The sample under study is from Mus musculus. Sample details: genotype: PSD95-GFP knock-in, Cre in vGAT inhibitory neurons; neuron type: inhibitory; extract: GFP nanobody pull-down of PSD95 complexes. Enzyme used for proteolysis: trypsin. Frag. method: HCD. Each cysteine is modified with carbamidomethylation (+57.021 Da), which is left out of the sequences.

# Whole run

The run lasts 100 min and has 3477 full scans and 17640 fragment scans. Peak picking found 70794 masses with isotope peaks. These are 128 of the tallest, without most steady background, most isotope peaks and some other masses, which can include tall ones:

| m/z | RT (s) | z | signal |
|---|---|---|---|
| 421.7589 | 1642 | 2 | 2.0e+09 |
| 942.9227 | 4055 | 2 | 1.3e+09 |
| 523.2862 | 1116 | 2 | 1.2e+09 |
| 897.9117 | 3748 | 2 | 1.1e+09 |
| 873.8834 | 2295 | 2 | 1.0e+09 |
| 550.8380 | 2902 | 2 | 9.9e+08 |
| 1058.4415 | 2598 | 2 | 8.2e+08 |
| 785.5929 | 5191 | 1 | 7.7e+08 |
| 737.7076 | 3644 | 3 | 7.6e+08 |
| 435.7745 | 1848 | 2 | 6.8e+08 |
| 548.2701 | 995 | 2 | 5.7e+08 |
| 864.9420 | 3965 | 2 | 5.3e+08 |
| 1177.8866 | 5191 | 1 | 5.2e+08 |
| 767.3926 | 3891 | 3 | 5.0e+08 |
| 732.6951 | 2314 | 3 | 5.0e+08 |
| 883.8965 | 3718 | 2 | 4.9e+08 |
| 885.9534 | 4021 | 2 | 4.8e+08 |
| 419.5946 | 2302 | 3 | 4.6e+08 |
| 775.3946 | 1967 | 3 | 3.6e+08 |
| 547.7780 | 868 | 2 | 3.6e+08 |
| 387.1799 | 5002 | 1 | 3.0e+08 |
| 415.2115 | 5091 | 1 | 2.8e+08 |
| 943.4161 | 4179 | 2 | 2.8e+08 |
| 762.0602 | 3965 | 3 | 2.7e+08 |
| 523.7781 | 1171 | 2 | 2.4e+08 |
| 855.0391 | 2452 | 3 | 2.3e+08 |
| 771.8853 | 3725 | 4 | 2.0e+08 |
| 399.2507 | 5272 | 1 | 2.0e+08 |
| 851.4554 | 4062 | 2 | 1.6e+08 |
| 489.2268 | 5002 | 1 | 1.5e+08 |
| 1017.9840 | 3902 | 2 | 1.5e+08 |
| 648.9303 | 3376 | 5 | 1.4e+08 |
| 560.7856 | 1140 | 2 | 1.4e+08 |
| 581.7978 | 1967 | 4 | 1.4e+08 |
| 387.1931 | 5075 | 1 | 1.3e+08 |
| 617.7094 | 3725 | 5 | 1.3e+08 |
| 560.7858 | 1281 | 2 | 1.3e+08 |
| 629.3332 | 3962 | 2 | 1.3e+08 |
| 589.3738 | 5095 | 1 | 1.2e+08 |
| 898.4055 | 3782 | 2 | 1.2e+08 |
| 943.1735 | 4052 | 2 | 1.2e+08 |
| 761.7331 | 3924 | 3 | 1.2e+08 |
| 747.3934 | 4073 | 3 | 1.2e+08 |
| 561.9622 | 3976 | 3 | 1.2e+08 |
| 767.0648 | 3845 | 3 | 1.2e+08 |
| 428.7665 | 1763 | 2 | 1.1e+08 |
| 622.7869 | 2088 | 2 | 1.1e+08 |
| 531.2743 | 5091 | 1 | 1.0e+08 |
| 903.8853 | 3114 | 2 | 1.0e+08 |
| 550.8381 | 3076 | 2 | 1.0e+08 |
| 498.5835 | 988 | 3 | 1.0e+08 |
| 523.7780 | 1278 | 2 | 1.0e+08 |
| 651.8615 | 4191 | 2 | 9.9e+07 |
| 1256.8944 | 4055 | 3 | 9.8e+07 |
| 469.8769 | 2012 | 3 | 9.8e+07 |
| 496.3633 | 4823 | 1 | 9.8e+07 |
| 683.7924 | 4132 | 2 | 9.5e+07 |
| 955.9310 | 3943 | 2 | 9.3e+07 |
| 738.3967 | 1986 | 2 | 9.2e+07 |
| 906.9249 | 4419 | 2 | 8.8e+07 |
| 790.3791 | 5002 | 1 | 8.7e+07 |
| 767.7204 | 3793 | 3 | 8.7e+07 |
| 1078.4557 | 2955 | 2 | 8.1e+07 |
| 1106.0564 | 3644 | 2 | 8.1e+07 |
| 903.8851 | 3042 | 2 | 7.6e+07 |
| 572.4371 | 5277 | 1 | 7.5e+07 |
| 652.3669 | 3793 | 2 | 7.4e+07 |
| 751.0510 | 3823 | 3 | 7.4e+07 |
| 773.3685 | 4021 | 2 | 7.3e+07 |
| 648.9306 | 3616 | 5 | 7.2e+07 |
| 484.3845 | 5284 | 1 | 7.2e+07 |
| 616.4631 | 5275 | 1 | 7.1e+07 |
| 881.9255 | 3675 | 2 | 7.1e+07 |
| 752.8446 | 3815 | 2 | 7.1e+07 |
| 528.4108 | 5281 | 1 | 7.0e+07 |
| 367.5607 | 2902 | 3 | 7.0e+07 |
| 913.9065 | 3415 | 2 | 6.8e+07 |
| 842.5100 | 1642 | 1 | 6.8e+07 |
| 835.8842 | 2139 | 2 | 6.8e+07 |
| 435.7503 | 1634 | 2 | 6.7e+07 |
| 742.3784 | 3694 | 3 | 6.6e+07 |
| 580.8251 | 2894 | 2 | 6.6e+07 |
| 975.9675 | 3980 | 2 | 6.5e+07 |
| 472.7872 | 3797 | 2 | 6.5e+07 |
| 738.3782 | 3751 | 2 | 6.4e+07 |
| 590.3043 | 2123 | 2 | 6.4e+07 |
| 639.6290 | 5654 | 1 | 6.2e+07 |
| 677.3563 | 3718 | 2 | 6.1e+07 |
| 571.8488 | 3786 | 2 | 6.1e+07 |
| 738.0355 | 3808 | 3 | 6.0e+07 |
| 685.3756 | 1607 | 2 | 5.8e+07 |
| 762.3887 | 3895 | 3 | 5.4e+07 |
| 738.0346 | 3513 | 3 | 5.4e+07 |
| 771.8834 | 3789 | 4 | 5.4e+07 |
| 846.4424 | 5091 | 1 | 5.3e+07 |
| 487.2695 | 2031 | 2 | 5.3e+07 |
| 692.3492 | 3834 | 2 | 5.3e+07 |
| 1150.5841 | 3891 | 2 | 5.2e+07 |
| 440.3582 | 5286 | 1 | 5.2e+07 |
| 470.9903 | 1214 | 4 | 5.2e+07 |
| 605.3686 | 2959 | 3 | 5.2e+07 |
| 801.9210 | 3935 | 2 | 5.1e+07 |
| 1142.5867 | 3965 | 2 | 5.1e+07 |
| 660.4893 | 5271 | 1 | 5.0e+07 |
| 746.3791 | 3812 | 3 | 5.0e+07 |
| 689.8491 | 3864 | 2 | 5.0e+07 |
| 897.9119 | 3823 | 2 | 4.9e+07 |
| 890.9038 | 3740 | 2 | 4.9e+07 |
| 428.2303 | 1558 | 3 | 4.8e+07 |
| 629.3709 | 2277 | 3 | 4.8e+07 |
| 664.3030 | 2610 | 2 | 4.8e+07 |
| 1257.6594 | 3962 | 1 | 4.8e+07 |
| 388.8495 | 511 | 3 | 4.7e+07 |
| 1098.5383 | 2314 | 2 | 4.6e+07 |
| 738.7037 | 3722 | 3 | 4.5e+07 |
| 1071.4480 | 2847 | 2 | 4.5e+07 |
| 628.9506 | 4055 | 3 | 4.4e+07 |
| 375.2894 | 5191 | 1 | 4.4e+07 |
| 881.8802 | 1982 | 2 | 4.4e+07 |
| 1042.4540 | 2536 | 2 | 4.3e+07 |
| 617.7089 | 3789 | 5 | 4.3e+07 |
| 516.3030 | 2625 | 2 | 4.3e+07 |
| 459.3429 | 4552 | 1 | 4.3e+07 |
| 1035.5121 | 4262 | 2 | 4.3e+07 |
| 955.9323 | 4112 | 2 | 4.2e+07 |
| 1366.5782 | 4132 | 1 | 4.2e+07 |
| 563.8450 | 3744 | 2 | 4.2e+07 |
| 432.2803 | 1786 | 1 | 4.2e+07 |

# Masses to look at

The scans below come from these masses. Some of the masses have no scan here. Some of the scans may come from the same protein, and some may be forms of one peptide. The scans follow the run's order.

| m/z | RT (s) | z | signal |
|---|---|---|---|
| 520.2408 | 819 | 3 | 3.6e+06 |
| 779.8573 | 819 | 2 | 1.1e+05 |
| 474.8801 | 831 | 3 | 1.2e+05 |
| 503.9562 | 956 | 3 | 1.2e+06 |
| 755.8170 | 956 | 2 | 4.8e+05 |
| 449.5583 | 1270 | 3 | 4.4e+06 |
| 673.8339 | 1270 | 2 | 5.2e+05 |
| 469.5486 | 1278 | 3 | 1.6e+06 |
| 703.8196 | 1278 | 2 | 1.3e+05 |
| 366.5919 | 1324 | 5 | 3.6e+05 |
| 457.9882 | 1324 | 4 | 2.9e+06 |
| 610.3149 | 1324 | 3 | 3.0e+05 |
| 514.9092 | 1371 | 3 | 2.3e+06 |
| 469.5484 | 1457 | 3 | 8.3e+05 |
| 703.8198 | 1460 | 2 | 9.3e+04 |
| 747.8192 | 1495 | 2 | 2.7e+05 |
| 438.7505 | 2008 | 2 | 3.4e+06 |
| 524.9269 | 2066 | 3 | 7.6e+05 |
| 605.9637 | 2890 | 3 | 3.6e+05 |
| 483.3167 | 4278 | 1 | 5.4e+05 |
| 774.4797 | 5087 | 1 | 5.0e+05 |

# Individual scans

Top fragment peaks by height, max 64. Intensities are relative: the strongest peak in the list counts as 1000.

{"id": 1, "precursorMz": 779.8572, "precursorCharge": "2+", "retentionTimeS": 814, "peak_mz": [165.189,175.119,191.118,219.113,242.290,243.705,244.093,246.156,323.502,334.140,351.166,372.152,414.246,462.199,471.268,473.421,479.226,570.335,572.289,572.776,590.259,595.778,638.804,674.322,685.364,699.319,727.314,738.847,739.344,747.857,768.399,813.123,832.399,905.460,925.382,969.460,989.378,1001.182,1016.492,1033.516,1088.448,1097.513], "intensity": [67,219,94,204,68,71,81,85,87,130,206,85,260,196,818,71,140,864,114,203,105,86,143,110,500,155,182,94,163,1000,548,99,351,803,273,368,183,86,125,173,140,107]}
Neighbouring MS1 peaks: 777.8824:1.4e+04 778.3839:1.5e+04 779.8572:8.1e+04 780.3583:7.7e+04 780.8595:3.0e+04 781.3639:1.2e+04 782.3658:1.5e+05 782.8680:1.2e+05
Plausible peptides:
1. FADQQHM[+15.9949]DVGPAAR (almost certain)
Source protein: Disks large-associated protein 3 (Dlgap3, Q6PFD5)
Fragment annotation: 175.119 [y1] | 191.118 [a2] | 219.113 [b2] | 244.093 [int(DQ)] | 246.156 [y2] | 334.140 [b3] | 372.152 [int(DQQ)] | 414.246 [y4] | 462.199 [b4] | 471.268 [y5] | 570.335 [y6] | 590.259 [b5] | 685.364 [y7] | 699.319 [a6] | 727.314 [b6] | 747.857 [precursor-CH4SO^2+] | 768.399 [y8-CH4SO] | 832.399 [y8] | 905.460 [y9-CH4SO] | 925.382 [b8-CH4SO] | 969.460 [y9] | 989.378 [b8] | 1033.516 [y10-CH4SO] | 1088.448 [b9] | 1097.513 [y10]

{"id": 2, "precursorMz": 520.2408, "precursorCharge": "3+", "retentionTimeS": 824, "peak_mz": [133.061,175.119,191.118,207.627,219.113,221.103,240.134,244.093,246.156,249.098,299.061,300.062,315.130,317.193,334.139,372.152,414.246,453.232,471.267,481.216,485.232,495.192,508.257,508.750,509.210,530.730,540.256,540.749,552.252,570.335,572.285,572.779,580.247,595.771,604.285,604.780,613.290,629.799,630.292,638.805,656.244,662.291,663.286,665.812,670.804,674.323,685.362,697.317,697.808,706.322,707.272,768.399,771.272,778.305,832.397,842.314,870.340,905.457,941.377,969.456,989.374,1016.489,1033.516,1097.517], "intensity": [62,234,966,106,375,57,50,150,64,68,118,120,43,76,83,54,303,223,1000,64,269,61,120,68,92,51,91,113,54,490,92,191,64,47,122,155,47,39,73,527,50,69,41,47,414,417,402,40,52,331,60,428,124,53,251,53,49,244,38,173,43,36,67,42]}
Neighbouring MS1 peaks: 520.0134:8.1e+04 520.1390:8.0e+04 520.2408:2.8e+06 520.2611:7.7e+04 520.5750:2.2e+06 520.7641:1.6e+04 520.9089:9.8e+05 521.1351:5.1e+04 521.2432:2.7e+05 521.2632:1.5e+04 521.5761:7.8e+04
The same neutral mass as scan 1, at another charge and at about the same time. Shared peaks include scan 1's y2, y4, y5, y6, y7, y8, y9 and y10.
Plausible peptides:
1. FADQQHM[+15.9949]DVGPAAR (almost certain)
Source protein: Disks large-associated protein 3 (Dlgap3, Q6PFD5)
Fragment annotation: 175.119 [y1] | 191.118 [a2] | 207.627 [y4^2+] | 219.113 [b2] | 240.134 [int(PAA)] | 244.093 [int(DQ)] | 246.156 [y2] | 315.130 [int(ADQ)] | 317.193 [y3] | 334.139 [b3] | 372.152 [int(DQQ)] | 414.246 [y4] | 453.232 [y9-CH4SO^2+] | 471.267 [y5] | 485.232 [y9^2+] | 495.192 [b8^2+] | 509.210 [int(DQQH)] | 540.256 [y10-H2O^2+] | 540.749 [y10-NH3^2+] | 570.335 [y6] | 604.285 [y11-H2O^2+] | 604.780 [y11-NH3^2+] | 613.290 [y11^2+] | 638.805 [y12-CH4SO^2+] | 662.291 [y12-NH3^2+] | 670.804 [y12^2+] | 674.323 [y13-CH4SO^2+] | 685.362 [y7] | 697.317 [y13-H2O^2+] | 697.808 [y13-NH3^2+] | 706.322 [y13^2+] | 768.399 [y8-CH4SO] | 832.397 [y8] | 905.457 [y9-CH4SO] | 969.456 [y9] | 989.374 [b8] | 1033.516 [y10-CH4SO] | 1097.517 [y10]

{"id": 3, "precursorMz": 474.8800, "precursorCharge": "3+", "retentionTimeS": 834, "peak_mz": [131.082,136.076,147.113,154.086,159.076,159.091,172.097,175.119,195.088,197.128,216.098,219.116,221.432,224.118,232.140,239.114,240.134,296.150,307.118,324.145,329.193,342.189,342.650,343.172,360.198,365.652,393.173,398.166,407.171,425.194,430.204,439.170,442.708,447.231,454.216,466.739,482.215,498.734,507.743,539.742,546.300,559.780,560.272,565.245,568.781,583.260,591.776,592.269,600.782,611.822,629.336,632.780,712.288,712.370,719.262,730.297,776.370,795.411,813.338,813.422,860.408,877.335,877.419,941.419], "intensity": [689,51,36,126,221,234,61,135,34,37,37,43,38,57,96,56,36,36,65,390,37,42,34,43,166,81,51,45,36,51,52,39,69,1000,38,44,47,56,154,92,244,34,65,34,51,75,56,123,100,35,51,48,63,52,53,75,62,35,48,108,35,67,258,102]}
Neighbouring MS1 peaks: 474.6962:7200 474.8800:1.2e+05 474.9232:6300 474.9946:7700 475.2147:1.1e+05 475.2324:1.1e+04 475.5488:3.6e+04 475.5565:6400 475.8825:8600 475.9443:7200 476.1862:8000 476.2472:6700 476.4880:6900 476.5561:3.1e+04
Plausible peptides:
1. SAWHTM[+15.9949]M[+15.9949]VSQGR (almost certain)
Source protein: Disks large-associated protein 3 (Dlgap3, Q6PFD5)
Fragment annotation: 131.082 [a2] | 159.076 [b2] | 159.091 [imm W] | 175.119 [y1] | 216.098 [int(SQ)] | 224.118 [y4^2+] | 232.140 [y2] | 239.114 [int(HT)] | 296.150 [int(WH-CO)] | 324.145 [int(WH)] | 342.189 [y3-H2O] | 343.172 [y3-NH3] | 360.198 [y3] | 365.652 [b6^2+] | 425.194 [int(WHT)] | 430.204 [y4-NH3] | 439.170 [b7^2+] | 447.231 [y4] | 454.216 [a4] | 482.215 [b4] | 507.743 [y9-CH4SO^2+] | 539.742 [y9^2+] | 546.300 [y5] | 583.260 [b5] | 600.782 [y10-CH4SO^2+] | 629.336 [y6-CH4SO] | 632.780 [y10^2+] | 712.288 [b6-H2O] | 730.297 [b6] | 776.370 [y7-CH4SO] | 813.338 [b7-CH4SO] | 877.335 [b7] | 877.419 [y8-CH4SO] | 941.419 [y8]

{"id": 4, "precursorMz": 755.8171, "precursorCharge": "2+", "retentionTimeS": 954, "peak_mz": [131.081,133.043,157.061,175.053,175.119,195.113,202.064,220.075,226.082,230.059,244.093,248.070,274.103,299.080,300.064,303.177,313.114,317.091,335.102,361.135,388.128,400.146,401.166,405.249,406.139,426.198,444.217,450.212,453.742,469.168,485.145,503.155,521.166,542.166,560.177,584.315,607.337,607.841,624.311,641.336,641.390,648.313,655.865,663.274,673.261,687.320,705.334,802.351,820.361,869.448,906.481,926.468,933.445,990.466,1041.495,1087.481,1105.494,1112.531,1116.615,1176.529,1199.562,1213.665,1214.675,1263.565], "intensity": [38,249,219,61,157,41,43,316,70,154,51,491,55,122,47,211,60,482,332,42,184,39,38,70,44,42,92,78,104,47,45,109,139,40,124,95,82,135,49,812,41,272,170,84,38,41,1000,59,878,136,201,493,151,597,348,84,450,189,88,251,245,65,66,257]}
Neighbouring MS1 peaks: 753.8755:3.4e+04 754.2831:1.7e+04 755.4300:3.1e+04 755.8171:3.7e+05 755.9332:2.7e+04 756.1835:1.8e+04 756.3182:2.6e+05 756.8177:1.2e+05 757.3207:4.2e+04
Plausible peptides:
1. CSSADGLDGPTM[+15.9949]GAR (almost certain)
Source protein: Disks large-associated protein 3 (Dlgap3, Q6PFD5)
Fragment annotation: 133.043 [a1] | 175.119 [y1] | 220.075 [a2] | 230.059 [b2-H2O] | 244.093 [int(ADG)] | 248.070 [b2] | 274.103 [int(SAD)] | 303.177 [y3] | 317.091 [b3-H2O] | 335.102 [b3] | 361.135 [int(SSAD)] | 388.128 [b4-H2O] | 401.166 [int(DGLD)] | 406.139 [b4] | 450.212 [y4] | 503.155 [b5-H2O] | 521.166 [b5] | 560.177 [b6-H2O] | 584.315 [y6-CH4SO] | 641.336 [y7-CH4SO] | 648.313 [y6] | 673.261 [b7-H2O] | 687.320 [y7-H2O] | 705.334 [y7] | 802.351 [y8-H2O] | 820.361 [y8] | 869.448 [y9-CH4SO] | 926.468 [y10-CH4SO] | 933.445 [y9] | 990.466 [y10] | 1041.495 [y11-CH4SO] | 1087.481 [y11-H2O] | 1105.494 [y11] | 1112.531 [y12-CH4SO] | 1176.529 [y12] | 1199.562 [y13-CH4SO] | 1263.565 [y13]

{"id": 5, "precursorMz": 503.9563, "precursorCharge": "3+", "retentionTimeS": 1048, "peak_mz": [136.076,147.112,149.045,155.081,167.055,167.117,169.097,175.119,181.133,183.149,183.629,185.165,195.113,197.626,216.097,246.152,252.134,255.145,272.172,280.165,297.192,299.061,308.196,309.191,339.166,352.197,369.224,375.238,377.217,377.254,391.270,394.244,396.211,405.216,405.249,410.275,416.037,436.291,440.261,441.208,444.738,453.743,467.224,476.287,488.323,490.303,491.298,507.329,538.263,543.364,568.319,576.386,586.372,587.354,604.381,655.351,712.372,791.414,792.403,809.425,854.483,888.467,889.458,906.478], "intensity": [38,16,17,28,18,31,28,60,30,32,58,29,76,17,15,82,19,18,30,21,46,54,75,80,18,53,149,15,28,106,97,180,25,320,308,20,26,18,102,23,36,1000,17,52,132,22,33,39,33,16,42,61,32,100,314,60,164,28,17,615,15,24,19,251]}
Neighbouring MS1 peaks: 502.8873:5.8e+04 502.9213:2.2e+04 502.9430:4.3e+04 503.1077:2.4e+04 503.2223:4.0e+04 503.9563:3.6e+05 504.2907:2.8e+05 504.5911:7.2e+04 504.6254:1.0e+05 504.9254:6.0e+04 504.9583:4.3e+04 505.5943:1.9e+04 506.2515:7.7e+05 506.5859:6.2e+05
Plausible peptides:
1. KAPPPIPPGSQAPPR (almost certain)
Source protein: Disks large-associated protein 3 (Dlgap3, Q6PFD5)
Fragment annotation: 155.081 [int(PG)] | 167.117 [int(PP-CO)] | 169.097 [int(AP)] | 175.119 [y1] | 195.113 [int(PP)] | 197.626 [b4^2+] | 216.097 [int(SQ)] | 246.152 [b5^2+] | 252.134 [int(PPG)] | 255.145 [y2-NH3] | 272.172 [y2] | 280.165 [b3-NH3] | 297.192 [b3] | 308.196 [int(PPI)] | 339.166 [int(PPGS)] | 352.197 [y3-NH3] | 369.224 [y3] | 377.217 [b4-NH3] | 394.244 [b4] | 396.211 [y8-H2O^2+] | 405.216 [y8^2+] | 405.249 [int(PPPI)] | 440.261 [y4] | 441.208 [int(PGSQA)] | 444.738 [y9-H2O^2+] | 453.743 [y9^2+] | 467.224 [int(PPGSQ)] | 491.298 [b5] | 538.263 [int(PPGSQA)] | 568.319 [y5] | 576.386 [a6] | 586.372 [b6-H2O] | 587.354 [b6-NH3] | 604.381 [b6] | 655.351 [y6] | 712.372 [y7] | 791.414 [y8-H2O] | 792.403 [y8-NH3] | 809.425 [y8] | 888.467 [y9-H2O] | 889.458 [y9-NH3] | 906.478 [y9]

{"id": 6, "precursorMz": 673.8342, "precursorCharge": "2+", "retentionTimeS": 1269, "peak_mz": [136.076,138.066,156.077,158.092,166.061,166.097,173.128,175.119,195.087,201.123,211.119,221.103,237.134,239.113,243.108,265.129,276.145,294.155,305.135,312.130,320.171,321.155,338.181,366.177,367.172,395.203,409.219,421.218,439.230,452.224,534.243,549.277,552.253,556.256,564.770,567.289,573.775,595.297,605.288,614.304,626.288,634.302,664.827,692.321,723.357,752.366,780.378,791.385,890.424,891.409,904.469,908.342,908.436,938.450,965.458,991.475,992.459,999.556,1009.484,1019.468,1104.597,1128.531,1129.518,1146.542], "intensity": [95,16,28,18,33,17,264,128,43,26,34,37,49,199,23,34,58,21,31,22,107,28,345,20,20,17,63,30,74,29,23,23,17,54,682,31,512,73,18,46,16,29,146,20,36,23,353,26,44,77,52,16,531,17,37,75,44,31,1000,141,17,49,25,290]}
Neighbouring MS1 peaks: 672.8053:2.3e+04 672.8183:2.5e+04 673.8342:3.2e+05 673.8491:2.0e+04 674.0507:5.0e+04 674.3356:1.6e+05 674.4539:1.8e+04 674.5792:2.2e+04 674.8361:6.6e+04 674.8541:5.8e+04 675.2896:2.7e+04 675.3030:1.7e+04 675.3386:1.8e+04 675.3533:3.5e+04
Plausible peptides:
1. TVHTQGQWAYR (almost certain)
Source protein: Disks large-associated protein 3 (Dlgap3, Q6PFD5)
Fragment annotation: 136.076 [imm Y] | 158.092 [y1-NH3] | 173.128 [a2] | 175.119 [y1] | 201.123 [b2] | 211.119 [int(HT-CO)] | 221.103 [int(HT-H2O)] | 237.134 [int(VH)] | 239.113 [int(HT)] | 320.171 [b3-H2O] | 321.155 [y2-NH3] | 338.181 [b3] | 367.172 [int(HTQ)] | 409.219 [y3] | 421.218 [b4-H2O] | 439.230 [b4] | 549.277 [b5-H2O] | 564.770 [y9-H2O^2+] | 567.289 [b5] | 573.775 [y9^2+] | 595.297 [y4] | 614.304 [y10-H2O^2+] | 664.827 [precursor-H2O^2+] | 723.357 [y5] | 752.366 [b7] | 780.378 [y6] | 891.409 [y7-NH3] | 908.436 [y7] | 938.450 [b8] | 991.475 [b9-H2O] | 992.459 [b9-NH3] | 1009.484 [b9] | 1128.531 [y9-H2O] | 1129.518 [y9-NH3] | 1146.542 [y9]
Probable second peptide in the scan: NQSIIVSGESGAGK (2+), giving 243.108 [b2] | 605.288 [y7] | 692.321 [y8] | 791.385 [y9] | 904.469 [y10]

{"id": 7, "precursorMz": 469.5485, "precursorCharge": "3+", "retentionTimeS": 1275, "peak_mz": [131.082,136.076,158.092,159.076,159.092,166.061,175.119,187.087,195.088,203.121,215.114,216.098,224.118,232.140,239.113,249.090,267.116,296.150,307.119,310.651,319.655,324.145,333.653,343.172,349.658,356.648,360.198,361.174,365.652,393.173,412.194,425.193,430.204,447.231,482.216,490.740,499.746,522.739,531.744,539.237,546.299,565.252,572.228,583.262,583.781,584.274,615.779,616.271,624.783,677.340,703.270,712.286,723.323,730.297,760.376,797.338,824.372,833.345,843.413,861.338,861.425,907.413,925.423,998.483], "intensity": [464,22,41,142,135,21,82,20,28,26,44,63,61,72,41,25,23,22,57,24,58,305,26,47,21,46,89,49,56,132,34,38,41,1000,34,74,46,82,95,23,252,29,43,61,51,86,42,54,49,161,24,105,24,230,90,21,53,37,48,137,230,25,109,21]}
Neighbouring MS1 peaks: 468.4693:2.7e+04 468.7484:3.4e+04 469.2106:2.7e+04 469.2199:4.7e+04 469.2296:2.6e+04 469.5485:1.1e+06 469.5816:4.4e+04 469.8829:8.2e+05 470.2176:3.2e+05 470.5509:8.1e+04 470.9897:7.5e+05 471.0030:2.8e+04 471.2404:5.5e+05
Relative to scan 3, this peptide measures about 15.99 Da lighter. Shared peaks include scan 3's b6, b6^2+, y1, y2, y3, y4, y4^2+ and y5. Moved by the same mass, divided by the ion's charge: that scan's b7 to 861.338, y8 to 925.423, y9^2+ to 531.744, y10^2+ to 624.783.
Plausible peptides:
1. SAWHTM[+15.9949]MVSQGR (almost certain)
Source protein: Disks large-associated protein 3 (Dlgap3, Q6PFD5)
Fragment annotation: 131.082 [a2] | 158.092 [y1-NH3] | 159.076 [b2] | 159.092 [imm W] | 175.119 [y1] | 215.114 [y2-NH3] | 216.098 [int(SQ)] | 224.118 [y4^2+] | 232.140 [y2] | 239.113 [int(HT)] | 249.090 [int(TM[+15.9949])] | 296.150 [int(WH-CO)] | 324.145 [int(WH)] | 343.172 [y3-NH3] | 356.648 [b6-H2O^2+] | 360.198 [y3] | 365.652 [b6^2+] | 425.193 [int(WHT)] | 430.204 [y4-NH3] | 447.231 [y4] | 482.216 [b4] | 499.746 [y9-CH4SO^2+] | 522.739 [y9-H2O^2+] | 531.744 [y9^2+] | 546.299 [y5] | 565.252 [b5-H2O] | 572.228 [int(WHTM[+15.9949])] | 583.262 [b5] | 615.779 [y10-H2O^2+] | 616.271 [y10-NH3^2+] | 624.783 [y10^2+] | 677.340 [y6] | 712.286 [b6-H2O] | 730.297 [b6] | 760.376 [y7-CH4SO] | 797.338 [b7-CH4SO] | 824.372 [y7] | 833.345 [a7] | 861.338 [b7] | 861.425 [y8-CH4SO] | 907.413 [y8-H2O] | 925.423 [y8] | 998.483 [y9-CH4SO]

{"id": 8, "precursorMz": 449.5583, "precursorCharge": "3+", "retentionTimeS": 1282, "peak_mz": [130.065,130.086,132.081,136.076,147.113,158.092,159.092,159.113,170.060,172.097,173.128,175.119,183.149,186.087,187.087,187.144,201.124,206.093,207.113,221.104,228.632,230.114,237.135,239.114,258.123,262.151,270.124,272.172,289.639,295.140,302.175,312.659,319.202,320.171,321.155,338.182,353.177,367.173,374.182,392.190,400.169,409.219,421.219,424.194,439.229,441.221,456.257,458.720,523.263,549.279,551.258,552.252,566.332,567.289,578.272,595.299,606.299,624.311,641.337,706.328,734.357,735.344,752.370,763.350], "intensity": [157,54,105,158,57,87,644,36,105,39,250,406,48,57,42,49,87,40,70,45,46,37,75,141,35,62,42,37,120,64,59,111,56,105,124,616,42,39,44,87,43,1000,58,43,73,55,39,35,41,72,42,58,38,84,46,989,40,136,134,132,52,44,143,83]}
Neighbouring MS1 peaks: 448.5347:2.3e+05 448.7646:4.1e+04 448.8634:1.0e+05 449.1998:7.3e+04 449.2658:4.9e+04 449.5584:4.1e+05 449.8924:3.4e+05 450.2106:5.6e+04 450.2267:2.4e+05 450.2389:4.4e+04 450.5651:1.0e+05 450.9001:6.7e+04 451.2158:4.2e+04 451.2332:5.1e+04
The same neutral mass as scan 6, at another charge and at about the same time. The peaks in common include scan 6's b2, b3, b4, b5, b7, y1, y3 and y4.
Plausible peptides:
1. TVHTQGQWAYR (almost certain)
Source protein: Disks large-associated protein 3 (Dlgap3, Q6PFD5)
Fragment annotation: 136.076 [imm Y] | 158.092 [y1-NH3] | 159.092 [imm W] | 173.128 [a2] | 175.119 [y1] | 186.087 [int(QG)] | 201.124 [b2] | 221.104 [int(HT-H2O)] | 230.114 [int(TQ)] | 237.135 [int(VH)] | 239.114 [int(HT)] | 258.123 [int(WA)] | 289.639 [y4-NH3^2+] | 312.659 [b6^2+] | 320.171 [b3-H2O] | 321.155 [y2-NH3] | 338.182 [b3] | 367.173 [int(HTQ)] | 392.190 [y3-NH3] | 409.219 [y3] | 421.219 [b4-H2O] | 424.194 [int(HTQG)] | 439.229 [b4] | 549.279 [b5-H2O] | 567.289 [b5] | 578.272 [y4-NH3] | 595.299 [y4] | 606.299 [b6-H2O] | 624.311 [b6] | 706.328 [y5-NH3] | 734.357 [b7-H2O] | 735.344 [b7-NH3] | 752.370 [b7] | 763.350 [y6-NH3]

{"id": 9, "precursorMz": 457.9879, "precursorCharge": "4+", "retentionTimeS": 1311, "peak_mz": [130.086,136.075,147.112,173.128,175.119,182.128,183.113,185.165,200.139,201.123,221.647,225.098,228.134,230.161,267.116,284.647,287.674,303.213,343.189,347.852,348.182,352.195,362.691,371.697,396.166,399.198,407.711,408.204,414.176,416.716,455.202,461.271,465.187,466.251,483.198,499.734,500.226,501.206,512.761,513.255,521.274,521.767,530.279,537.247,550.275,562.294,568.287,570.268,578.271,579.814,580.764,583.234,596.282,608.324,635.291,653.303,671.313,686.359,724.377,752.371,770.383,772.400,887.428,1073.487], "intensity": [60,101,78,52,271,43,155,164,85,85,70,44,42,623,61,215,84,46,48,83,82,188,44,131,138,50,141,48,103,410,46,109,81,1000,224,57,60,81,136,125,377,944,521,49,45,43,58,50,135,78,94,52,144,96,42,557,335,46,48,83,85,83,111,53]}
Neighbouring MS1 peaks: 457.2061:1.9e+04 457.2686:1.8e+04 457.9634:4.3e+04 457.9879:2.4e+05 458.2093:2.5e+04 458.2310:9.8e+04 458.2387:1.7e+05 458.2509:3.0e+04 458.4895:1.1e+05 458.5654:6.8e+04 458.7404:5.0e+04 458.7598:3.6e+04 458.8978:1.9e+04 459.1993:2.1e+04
Plausible peptides:
1. EFHSIGVQVEEDKRR (almost certain)
Source protein: Disks large-associated protein 3 (Dlgap3, Q6PFD5)
Fragment annotation: 173.128 [int(SI-CO)] | 175.119 [y1] | 183.113 [int(SI-H2O)] | 200.139 [int(VQ-CO)] | 201.123 [int(SI)] | 221.647 [y3-NH3^2+] | 225.098 [int(HS)] | 228.134 [int(VQ)] | 230.161 [y3^2+] | 287.674 [y4^2+] | 343.189 [y5-H2O^2+] | 352.195 [y5^2+] | 396.166 [b3-H2O] | 407.711 [y6-H2O^2+] | 408.204 [y6-NH3^2+] | 414.176 [b3] | 416.716 [y6^2+] | 466.251 [y7^2+] | 483.198 [b4-H2O] | 501.206 [b4] | 521.274 [y8-H2O^2+] | 521.767 [y8-NH3^2+] | 530.279 [y8^2+] | 579.814 [y9^2+] | 596.282 [b5-H2O] | 608.324 [y10^2+] | 653.303 [b6-H2O] | 671.313 [b6] | 686.359 [y5-NH3] | 752.371 [b7-H2O] | 770.383 [b7]

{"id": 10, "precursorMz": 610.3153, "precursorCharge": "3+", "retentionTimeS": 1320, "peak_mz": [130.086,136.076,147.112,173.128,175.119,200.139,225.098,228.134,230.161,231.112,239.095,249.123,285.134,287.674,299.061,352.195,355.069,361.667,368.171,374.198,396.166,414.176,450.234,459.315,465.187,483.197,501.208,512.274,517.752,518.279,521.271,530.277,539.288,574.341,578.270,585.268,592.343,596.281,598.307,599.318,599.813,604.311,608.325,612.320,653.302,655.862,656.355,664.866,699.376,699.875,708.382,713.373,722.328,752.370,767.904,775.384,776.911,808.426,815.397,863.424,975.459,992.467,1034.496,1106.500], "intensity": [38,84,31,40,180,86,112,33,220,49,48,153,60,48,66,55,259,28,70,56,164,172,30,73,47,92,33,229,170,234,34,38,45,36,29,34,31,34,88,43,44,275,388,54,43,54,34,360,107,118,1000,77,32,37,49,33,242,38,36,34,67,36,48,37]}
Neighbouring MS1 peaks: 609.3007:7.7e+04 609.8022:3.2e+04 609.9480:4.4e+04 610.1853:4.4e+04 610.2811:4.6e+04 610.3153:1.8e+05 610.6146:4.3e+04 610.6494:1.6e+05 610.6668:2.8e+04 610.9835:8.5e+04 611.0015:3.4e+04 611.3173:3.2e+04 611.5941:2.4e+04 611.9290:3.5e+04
Same neutral mass as scan 9, in a different charge state and at about the same time. The peaks in common include scan 9's b3, b4, y1, y3^2+, y4^2+, y5^2+, y8^2+ and y10^2+.
Plausible peptides:
1. EFHSIGVQVEEDKRR (almost certain)
Source protein: Disks large-associated protein 3 (Dlgap3, Q6PFD5)
Fragment annotation: 175.119 [y1] | 200.139 [int(VQ-CO)] | 225.098 [int(HS)] | 228.134 [int(VQ)] | 230.161 [y3^2+] | 249.123 [a2] | 285.134 [int(FH)] | 287.674 [y4^2+] | 352.195 [y5^2+] | 396.166 [b3-H2O] | 414.176 [b3] | 459.315 [y3] | 483.197 [b4-H2O] | 501.208 [b4] | 518.279 [y13^3+] | 521.271 [y8-H2O^2+] | 530.277 [y8^2+] | 574.341 [y4] | 596.281 [b5-H2O] | 599.318 [y10-H2O^2+] | 599.813 [y10-NH3^2+] | 604.311 [precursor-H2O^3+] | 608.325 [y10^2+] | 653.302 [b6-H2O] | 655.862 [y11-H2O^2+] | 656.355 [y11-NH3^2+] | 664.866 [y11^2+] | 699.376 [y12-H2O^2+] | 699.875 [y12-NH3^2+] | 708.382 [y12^2+] | 752.370 [b7-H2O] | 767.904 [y13-H2O^2+] | 776.911 [y13^2+] | 815.397 [y6-NH3]

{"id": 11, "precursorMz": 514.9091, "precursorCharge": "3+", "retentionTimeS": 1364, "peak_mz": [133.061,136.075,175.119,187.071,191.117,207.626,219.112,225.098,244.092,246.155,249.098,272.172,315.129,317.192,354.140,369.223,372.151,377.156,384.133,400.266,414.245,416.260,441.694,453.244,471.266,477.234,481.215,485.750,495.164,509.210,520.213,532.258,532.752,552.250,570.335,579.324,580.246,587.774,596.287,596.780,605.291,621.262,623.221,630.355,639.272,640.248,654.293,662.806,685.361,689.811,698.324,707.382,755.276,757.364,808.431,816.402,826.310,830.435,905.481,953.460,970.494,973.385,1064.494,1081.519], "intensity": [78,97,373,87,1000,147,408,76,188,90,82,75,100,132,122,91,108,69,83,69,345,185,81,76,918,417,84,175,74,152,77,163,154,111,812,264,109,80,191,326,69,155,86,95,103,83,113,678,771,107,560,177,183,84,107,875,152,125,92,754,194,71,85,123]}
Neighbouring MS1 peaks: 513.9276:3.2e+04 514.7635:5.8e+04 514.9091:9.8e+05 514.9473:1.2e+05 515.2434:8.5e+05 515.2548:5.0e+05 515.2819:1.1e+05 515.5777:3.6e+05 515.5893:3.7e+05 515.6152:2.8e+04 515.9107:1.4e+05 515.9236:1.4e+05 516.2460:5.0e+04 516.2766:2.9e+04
Relative to scan 1, this peptide measures about 15.99 Da lighter. Recurring here: scan 1's b2, y1, y2, y4, y5, y6 and y7. Shifted by that mass: scan 1's b8 to 973.385, y8 to 816.402, y9 to 953.460, y10 to 1081.519.
Plausible peptides:
1. FADQQHMDVGPAAR (almost certain)
Source protein: Disks large-associated protein 3 (Dlgap3, Q6PFD5)
Fragment annotation: 175.119 [y1] | 187.071 [int(AD)] | 191.117 [a2] | 207.626 [y4^2+] | 219.112 [b2] | 244.092 [int(DQ)] | 246.155 [y2] | 315.129 [int(ADQ)] | 317.192 [y3] | 372.151 [int(DQQ)] | 384.133 [int(HMD)] | 414.245 [y4] | 471.266 [y5] | 477.234 [y9^2+] | 509.210 [int(DQQH)] | 532.258 [y10-H2O^2+] | 532.752 [y10-NH3^2+] | 570.335 [y6] | 596.287 [y11-H2O^2+] | 596.780 [y11-NH3^2+] | 605.291 [y11^2+] | 654.293 [y12-NH3^2+] | 662.806 [y12^2+] | 685.361 [y7] | 689.811 [y13-NH3^2+] | 698.324 [y13^2+] | 816.402 [y8] | 953.460 [y9] | 973.385 [b8] | 1064.494 [y10-NH3] | 1081.519 [y10]
Probable second peptide in the scan: HSEPSTPTQYGALR (3+), giving 225.098 [b2] | 354.140 [b3] | 416.260 [y4] | 579.324 [y5] | 639.272 [b6] | 707.382 [y6] | 808.431 [y7] | 905.481 [y8]

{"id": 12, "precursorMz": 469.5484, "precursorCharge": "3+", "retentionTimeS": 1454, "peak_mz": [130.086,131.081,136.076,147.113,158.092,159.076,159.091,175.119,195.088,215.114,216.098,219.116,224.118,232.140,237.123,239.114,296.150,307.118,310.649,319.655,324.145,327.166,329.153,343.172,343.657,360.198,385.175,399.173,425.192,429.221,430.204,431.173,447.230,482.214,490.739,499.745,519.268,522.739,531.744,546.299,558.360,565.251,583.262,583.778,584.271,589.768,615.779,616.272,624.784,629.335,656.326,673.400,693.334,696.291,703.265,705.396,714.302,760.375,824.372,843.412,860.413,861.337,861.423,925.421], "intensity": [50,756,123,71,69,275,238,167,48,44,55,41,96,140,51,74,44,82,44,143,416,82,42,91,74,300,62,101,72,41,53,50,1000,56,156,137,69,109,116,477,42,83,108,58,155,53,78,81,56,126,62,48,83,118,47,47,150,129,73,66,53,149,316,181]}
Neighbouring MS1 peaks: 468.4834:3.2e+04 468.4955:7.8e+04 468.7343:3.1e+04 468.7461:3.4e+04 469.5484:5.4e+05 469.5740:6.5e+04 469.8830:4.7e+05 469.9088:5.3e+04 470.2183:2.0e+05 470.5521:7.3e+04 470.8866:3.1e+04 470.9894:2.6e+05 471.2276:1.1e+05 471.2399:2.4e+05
Same precursor as scan 7, but 3 min later. A modification may sit on another residue here, which would move the fragments between the two sites. The peaks in common include that scan's y3, y4, y4^2+, y5, y7, y8, y9^2+ and y10^2+.
Plausible peptides:
1. SAWHTMM[+15.9949]VSQGR (almost certain)
Source protein: Disks large-associated protein 3 (Dlgap3, Q6PFD5)
Fragment annotation: 131.081 [a2] | 158.092 [y1-NH3] | 159.076 [b2] | 159.091 [imm W] | 175.119 [y1] | 215.114 [y2-NH3] | 216.098 [int(SQ)] | 224.118 [y4^2+] | 232.140 [y2] | 239.114 [int(HT)] | 296.150 [int(WH-CO)] | 324.145 [int(WH)] | 343.172 [y3-NH3] | 360.198 [y3] | 425.192 [int(WHT)] | 429.221 [y4-H2O] | 430.204 [y4-NH3] | 431.173 [b7^2+] | 447.230 [y4] | 482.214 [b4] | 499.745 [y9-CH4SO^2+] | 522.739 [y9-H2O^2+] | 531.744 [y9^2+] | 546.299 [y5] | 565.251 [b5-H2O] | 583.262 [b5] | 615.779 [y10-H2O^2+] | 616.272 [y10-NH3^2+] | 624.784 [y10^2+] | 629.335 [y6-CH4SO] | 693.334 [y6] | 696.291 [b6-H2O] | 714.302 [b6] | 760.375 [y7-CH4SO] | 824.372 [y7] | 861.337 [b7] | 861.423 [y8-CH4SO] | 925.421 [y8]

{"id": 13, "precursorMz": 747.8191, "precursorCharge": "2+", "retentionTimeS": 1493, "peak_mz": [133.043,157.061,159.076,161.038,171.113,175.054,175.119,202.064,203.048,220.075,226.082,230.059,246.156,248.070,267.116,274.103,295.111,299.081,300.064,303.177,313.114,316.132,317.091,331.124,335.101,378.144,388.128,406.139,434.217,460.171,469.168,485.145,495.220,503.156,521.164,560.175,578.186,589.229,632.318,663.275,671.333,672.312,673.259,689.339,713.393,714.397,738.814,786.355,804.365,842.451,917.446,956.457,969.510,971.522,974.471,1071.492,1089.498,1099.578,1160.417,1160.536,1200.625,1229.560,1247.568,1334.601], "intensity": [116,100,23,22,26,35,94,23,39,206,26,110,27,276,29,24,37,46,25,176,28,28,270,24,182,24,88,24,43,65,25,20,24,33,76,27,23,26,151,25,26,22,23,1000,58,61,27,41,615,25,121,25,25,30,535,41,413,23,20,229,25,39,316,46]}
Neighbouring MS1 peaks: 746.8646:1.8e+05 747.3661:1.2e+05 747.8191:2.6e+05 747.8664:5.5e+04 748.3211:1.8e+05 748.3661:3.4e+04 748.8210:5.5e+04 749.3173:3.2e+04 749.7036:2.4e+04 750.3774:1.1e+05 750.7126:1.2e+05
Against scan 4, the neutral mass is about 16.00 Da lighter. The peaks in common include scan 4's b2, b3, b4, b5, y1 and y3. Shifted by that mass: that scan's y4 to 434.217, y6 to 632.318, y7 to 689.339, y8 to 804.365, y9 to 917.446.
Plausible peptides:
1. CSSADGLDGPTMGAR (almost certain)
Source protein: Disks large-associated protein 3 (Dlgap3, Q6PFD5)
Fragment annotation: 133.043 [a1] | 159.076 [int(SA)] | 171.113 [int(GL)] | 175.119 [y1] | 220.075 [a2] | 230.059 [b2-H2O] | 246.156 [y2] | 248.070 [b2] | 274.103 [int(SAD)] | 303.177 [y3] | 317.091 [b3-H2O] | 331.124 [int(SADG)] | 335.101 [b3] | 378.144 [a4] | 388.128 [b4-H2O] | 406.139 [b4] | 434.217 [y4] | 503.156 [b5-H2O] | 521.164 [b5] | 560.175 [b6-H2O] | 578.186 [b6] | 632.318 [y6] | 671.333 [y7-H2O] | 672.312 [y7-NH3] | 673.259 [b7-H2O] | 689.339 [y7] | 738.814 [precursor-H2O^2+] | 786.355 [y8-H2O] | 804.365 [y8] | 917.446 [y9] | 956.457 [y10-H2O] | 974.471 [y10] | 1071.492 [y11-H2O] | 1089.498 [y11] | 1160.536 [y12] | 1229.560 [y13-H2O] | 1247.568 [y13] | 1334.601 [y14]

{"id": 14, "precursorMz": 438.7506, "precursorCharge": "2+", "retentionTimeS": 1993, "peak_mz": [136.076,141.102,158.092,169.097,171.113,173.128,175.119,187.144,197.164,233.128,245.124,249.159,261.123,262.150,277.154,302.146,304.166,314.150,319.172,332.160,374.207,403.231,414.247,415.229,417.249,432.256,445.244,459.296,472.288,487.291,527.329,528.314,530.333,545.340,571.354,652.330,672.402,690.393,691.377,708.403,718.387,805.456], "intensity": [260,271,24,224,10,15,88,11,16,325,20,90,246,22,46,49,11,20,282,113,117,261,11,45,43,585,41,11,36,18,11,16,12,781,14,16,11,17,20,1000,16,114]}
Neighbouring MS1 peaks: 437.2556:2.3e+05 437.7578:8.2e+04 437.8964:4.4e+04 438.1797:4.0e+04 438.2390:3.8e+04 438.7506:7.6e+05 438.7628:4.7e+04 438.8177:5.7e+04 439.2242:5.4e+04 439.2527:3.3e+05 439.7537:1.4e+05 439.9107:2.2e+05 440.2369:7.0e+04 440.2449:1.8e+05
Plausible peptides:
1. APYLLGSR (almost certain)
Source protein: Disks large-associated protein 3 (Dlgap3, Q6PFD5)
Fragment annotation: 136.076 [imm Y] | 141.102 [a2] | 158.092 [y1-NH3] | 169.097 [b2] | 171.113 [int(LG)] | 175.119 [y1] | 233.128 [int(PY-CO)] | 245.124 [y2-NH3] | 249.159 [int(YL-CO)] | 261.123 [int(PY)] | 262.150 [y2] | 277.154 [int(YL)] | 302.146 [y3-NH3] | 304.166 [a3] | 314.150 [b3-H2O] | 319.172 [y3] | 332.160 [b3] | 374.207 [int(PYL)] | 403.231 [y7^2+] | 414.247 [y4-H2O] | 415.229 [y4-NH3] | 417.249 [a4] | 432.256 [y4] | 445.244 [b4] | 487.291 [int(PYLL)] | 527.329 [y5-H2O] | 528.314 [y5-NH3] | 545.340 [y5] | 690.393 [y6-H2O] | 691.377 [y6-NH3] | 708.403 [y6] | 805.456 [y7]

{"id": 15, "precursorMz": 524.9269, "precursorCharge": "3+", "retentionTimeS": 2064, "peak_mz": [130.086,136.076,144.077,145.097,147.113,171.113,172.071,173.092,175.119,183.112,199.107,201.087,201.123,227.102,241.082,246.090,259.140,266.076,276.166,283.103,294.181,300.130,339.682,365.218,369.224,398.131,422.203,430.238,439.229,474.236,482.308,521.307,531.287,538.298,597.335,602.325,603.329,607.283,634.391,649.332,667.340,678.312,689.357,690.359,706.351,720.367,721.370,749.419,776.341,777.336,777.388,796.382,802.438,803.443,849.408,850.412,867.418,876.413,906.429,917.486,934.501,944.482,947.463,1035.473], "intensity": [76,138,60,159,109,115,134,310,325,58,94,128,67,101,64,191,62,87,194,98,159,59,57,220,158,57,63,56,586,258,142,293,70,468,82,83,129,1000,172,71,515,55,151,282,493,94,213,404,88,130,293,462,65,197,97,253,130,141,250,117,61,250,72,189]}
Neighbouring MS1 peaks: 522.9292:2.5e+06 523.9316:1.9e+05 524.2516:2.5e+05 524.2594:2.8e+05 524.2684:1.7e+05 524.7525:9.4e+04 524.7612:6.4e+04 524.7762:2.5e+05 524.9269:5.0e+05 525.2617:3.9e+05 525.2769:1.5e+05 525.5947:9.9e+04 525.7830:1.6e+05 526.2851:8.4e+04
Plausible peptides:
1. FRSTDVAEEVYTR (almost certain)
Source protein: Guanine deaminase (Gda, Q9R111)
Fragment annotation: 136.076 [imm Y] | 144.077 [b2-NH3^2+] | 171.113 [int(VA)] | 173.092 [int(AE-CO)] | 175.119 [y1] | 201.087 [int(AE)] | 259.140 [y2-NH3] | 276.166 [y2] | 422.203 [y3-NH3] | 439.229 [y3] | 538.298 [y4] | 607.283 [b5] | 649.332 [y5-H2O] | 667.340 [y5] | 706.351 [b6] | 777.388 [b7] | 796.382 [y6] | 849.408 [y7-H2O] | 867.418 [y7] | 906.429 [b8] | 1035.473 [b9]

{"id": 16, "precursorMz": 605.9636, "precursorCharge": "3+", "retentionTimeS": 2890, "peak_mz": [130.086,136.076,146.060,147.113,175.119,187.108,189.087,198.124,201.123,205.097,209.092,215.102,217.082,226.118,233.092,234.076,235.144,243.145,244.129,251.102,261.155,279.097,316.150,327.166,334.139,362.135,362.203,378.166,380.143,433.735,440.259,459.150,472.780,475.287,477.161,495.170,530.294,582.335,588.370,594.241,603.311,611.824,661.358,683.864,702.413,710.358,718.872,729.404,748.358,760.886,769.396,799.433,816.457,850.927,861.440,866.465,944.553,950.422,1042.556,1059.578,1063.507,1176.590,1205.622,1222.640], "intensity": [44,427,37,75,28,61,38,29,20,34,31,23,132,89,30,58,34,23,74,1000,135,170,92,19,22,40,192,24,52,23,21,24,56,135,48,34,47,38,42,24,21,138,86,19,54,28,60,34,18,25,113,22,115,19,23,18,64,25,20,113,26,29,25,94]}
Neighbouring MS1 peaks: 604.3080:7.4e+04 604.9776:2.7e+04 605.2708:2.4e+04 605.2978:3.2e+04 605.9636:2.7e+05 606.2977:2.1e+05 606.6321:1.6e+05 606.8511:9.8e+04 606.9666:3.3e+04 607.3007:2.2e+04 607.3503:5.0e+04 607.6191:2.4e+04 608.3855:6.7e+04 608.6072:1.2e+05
Plausible peptides:
1. N[+0.9840]YTDVYDKNNLLTNK (almost certain)
Source protein: Guanine deaminase (Gda, Q9R111)
Fragment annotation: 130.086 [y1-NH3] | 136.076 [imm Y] | 147.113 [y1] | 187.108 [int(DV-CO)] | 189.087 [int(TD-CO)] | 215.102 [int(DV)] | 217.082 [int(TD)] | 243.145 [y2-H2O] | 244.129 [y2-NH3] | 251.102 [a2] | 261.155 [y2] | 279.097 [b2] | 316.150 [int(TDV)] | 362.135 [b3-H2O] | 362.203 [y3] | 378.166 [int(DVY)] | 380.143 [b3] | 472.780 [y8^2+] | 475.287 [y4] | 477.161 [b4-H2O] | 495.170 [b4] | 530.294 [y9^2+] | 588.370 [y5] | 594.241 [b5] | 603.311 [y10-NH3^2+] | 611.824 [y10^2+] | 661.358 [y11^2+] | 702.413 [y6] | 710.358 [y12-NH3^2+] | 718.872 [y12^2+] | 760.886 [y13-NH3^2+] | 769.396 [y13^2+] | 799.433 [y7-NH3] | 816.457 [y7] | 850.927 [y14^2+] | 944.553 [y8] | 1042.556 [y9-NH3] | 1059.578 [y9] | 1205.622 [y10-NH3] | 1222.640 [y10]

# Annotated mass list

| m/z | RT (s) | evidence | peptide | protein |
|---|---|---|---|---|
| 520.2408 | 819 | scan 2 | FADQQHM[+15.9949]DVGPAAR | Dlgap3 |
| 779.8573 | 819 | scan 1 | FADQQHM[+15.9949]DVGPAAR | Dlgap3 |
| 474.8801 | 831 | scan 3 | SAWHTM[+15.9949]M[+15.9949]VSQGR | Dlgap3 |
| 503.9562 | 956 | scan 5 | KAPPPIPPGSQAPPR | Dlgap3 |
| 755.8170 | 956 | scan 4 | CSSADGLDGPTM[+15.9949]GAR | Dlgap3 |
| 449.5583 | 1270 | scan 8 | TVHTQGQWAYR | Dlgap3 |
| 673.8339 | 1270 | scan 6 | TVHTQGQWAYR | Dlgap3 |
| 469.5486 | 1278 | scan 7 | SAWHTM[+15.9949]MVSQGR | Dlgap3 |
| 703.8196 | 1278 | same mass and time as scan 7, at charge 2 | SAWHTM[+15.9949]MVSQGR | Dlgap3 |
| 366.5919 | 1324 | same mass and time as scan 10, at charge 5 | EFHSIGVQVEEDKRR | Dlgap3 |
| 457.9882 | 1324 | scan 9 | EFHSIGVQVEEDKRR | Dlgap3 |
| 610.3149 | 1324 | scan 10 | EFHSIGVQVEEDKRR | Dlgap3 |
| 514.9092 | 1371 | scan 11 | FADQQHMDVGPAAR | Dlgap3 |
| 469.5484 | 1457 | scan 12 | SAWHTMM[+15.9949]VSQGR | Dlgap3 |
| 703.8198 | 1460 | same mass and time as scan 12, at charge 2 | SAWHTMM[+15.9949]VSQGR | Dlgap3 |
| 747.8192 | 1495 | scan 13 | CSSADGLDGPTMGAR | Dlgap3 |
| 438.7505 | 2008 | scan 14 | APYLLGSR | Dlgap3 |
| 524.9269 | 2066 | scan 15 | FRSTDVAEEVYTR | Gda |
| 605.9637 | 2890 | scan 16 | N[+0.9840]YTDVYDKNNLLTNK | Gda |
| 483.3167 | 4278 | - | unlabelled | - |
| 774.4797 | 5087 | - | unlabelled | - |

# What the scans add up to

- Scans 1, 2, 3, 4, 5, 6, 7, 8, 9, 10, 11, 12, 13 and 14: 7 peptides of Disks large-associated protein 3 (Dlgap3, Q6PFD5). These scans cover residues 17-38, 328-339, 537-551, 577-591, 652-666 and 728-738 of its 977 residues.
- Scans 15 and 16: 2 peptides of Guanine deaminase (Gda, Q9R111). These scans cover residues 114-126 and 260-274 of its 454 residues.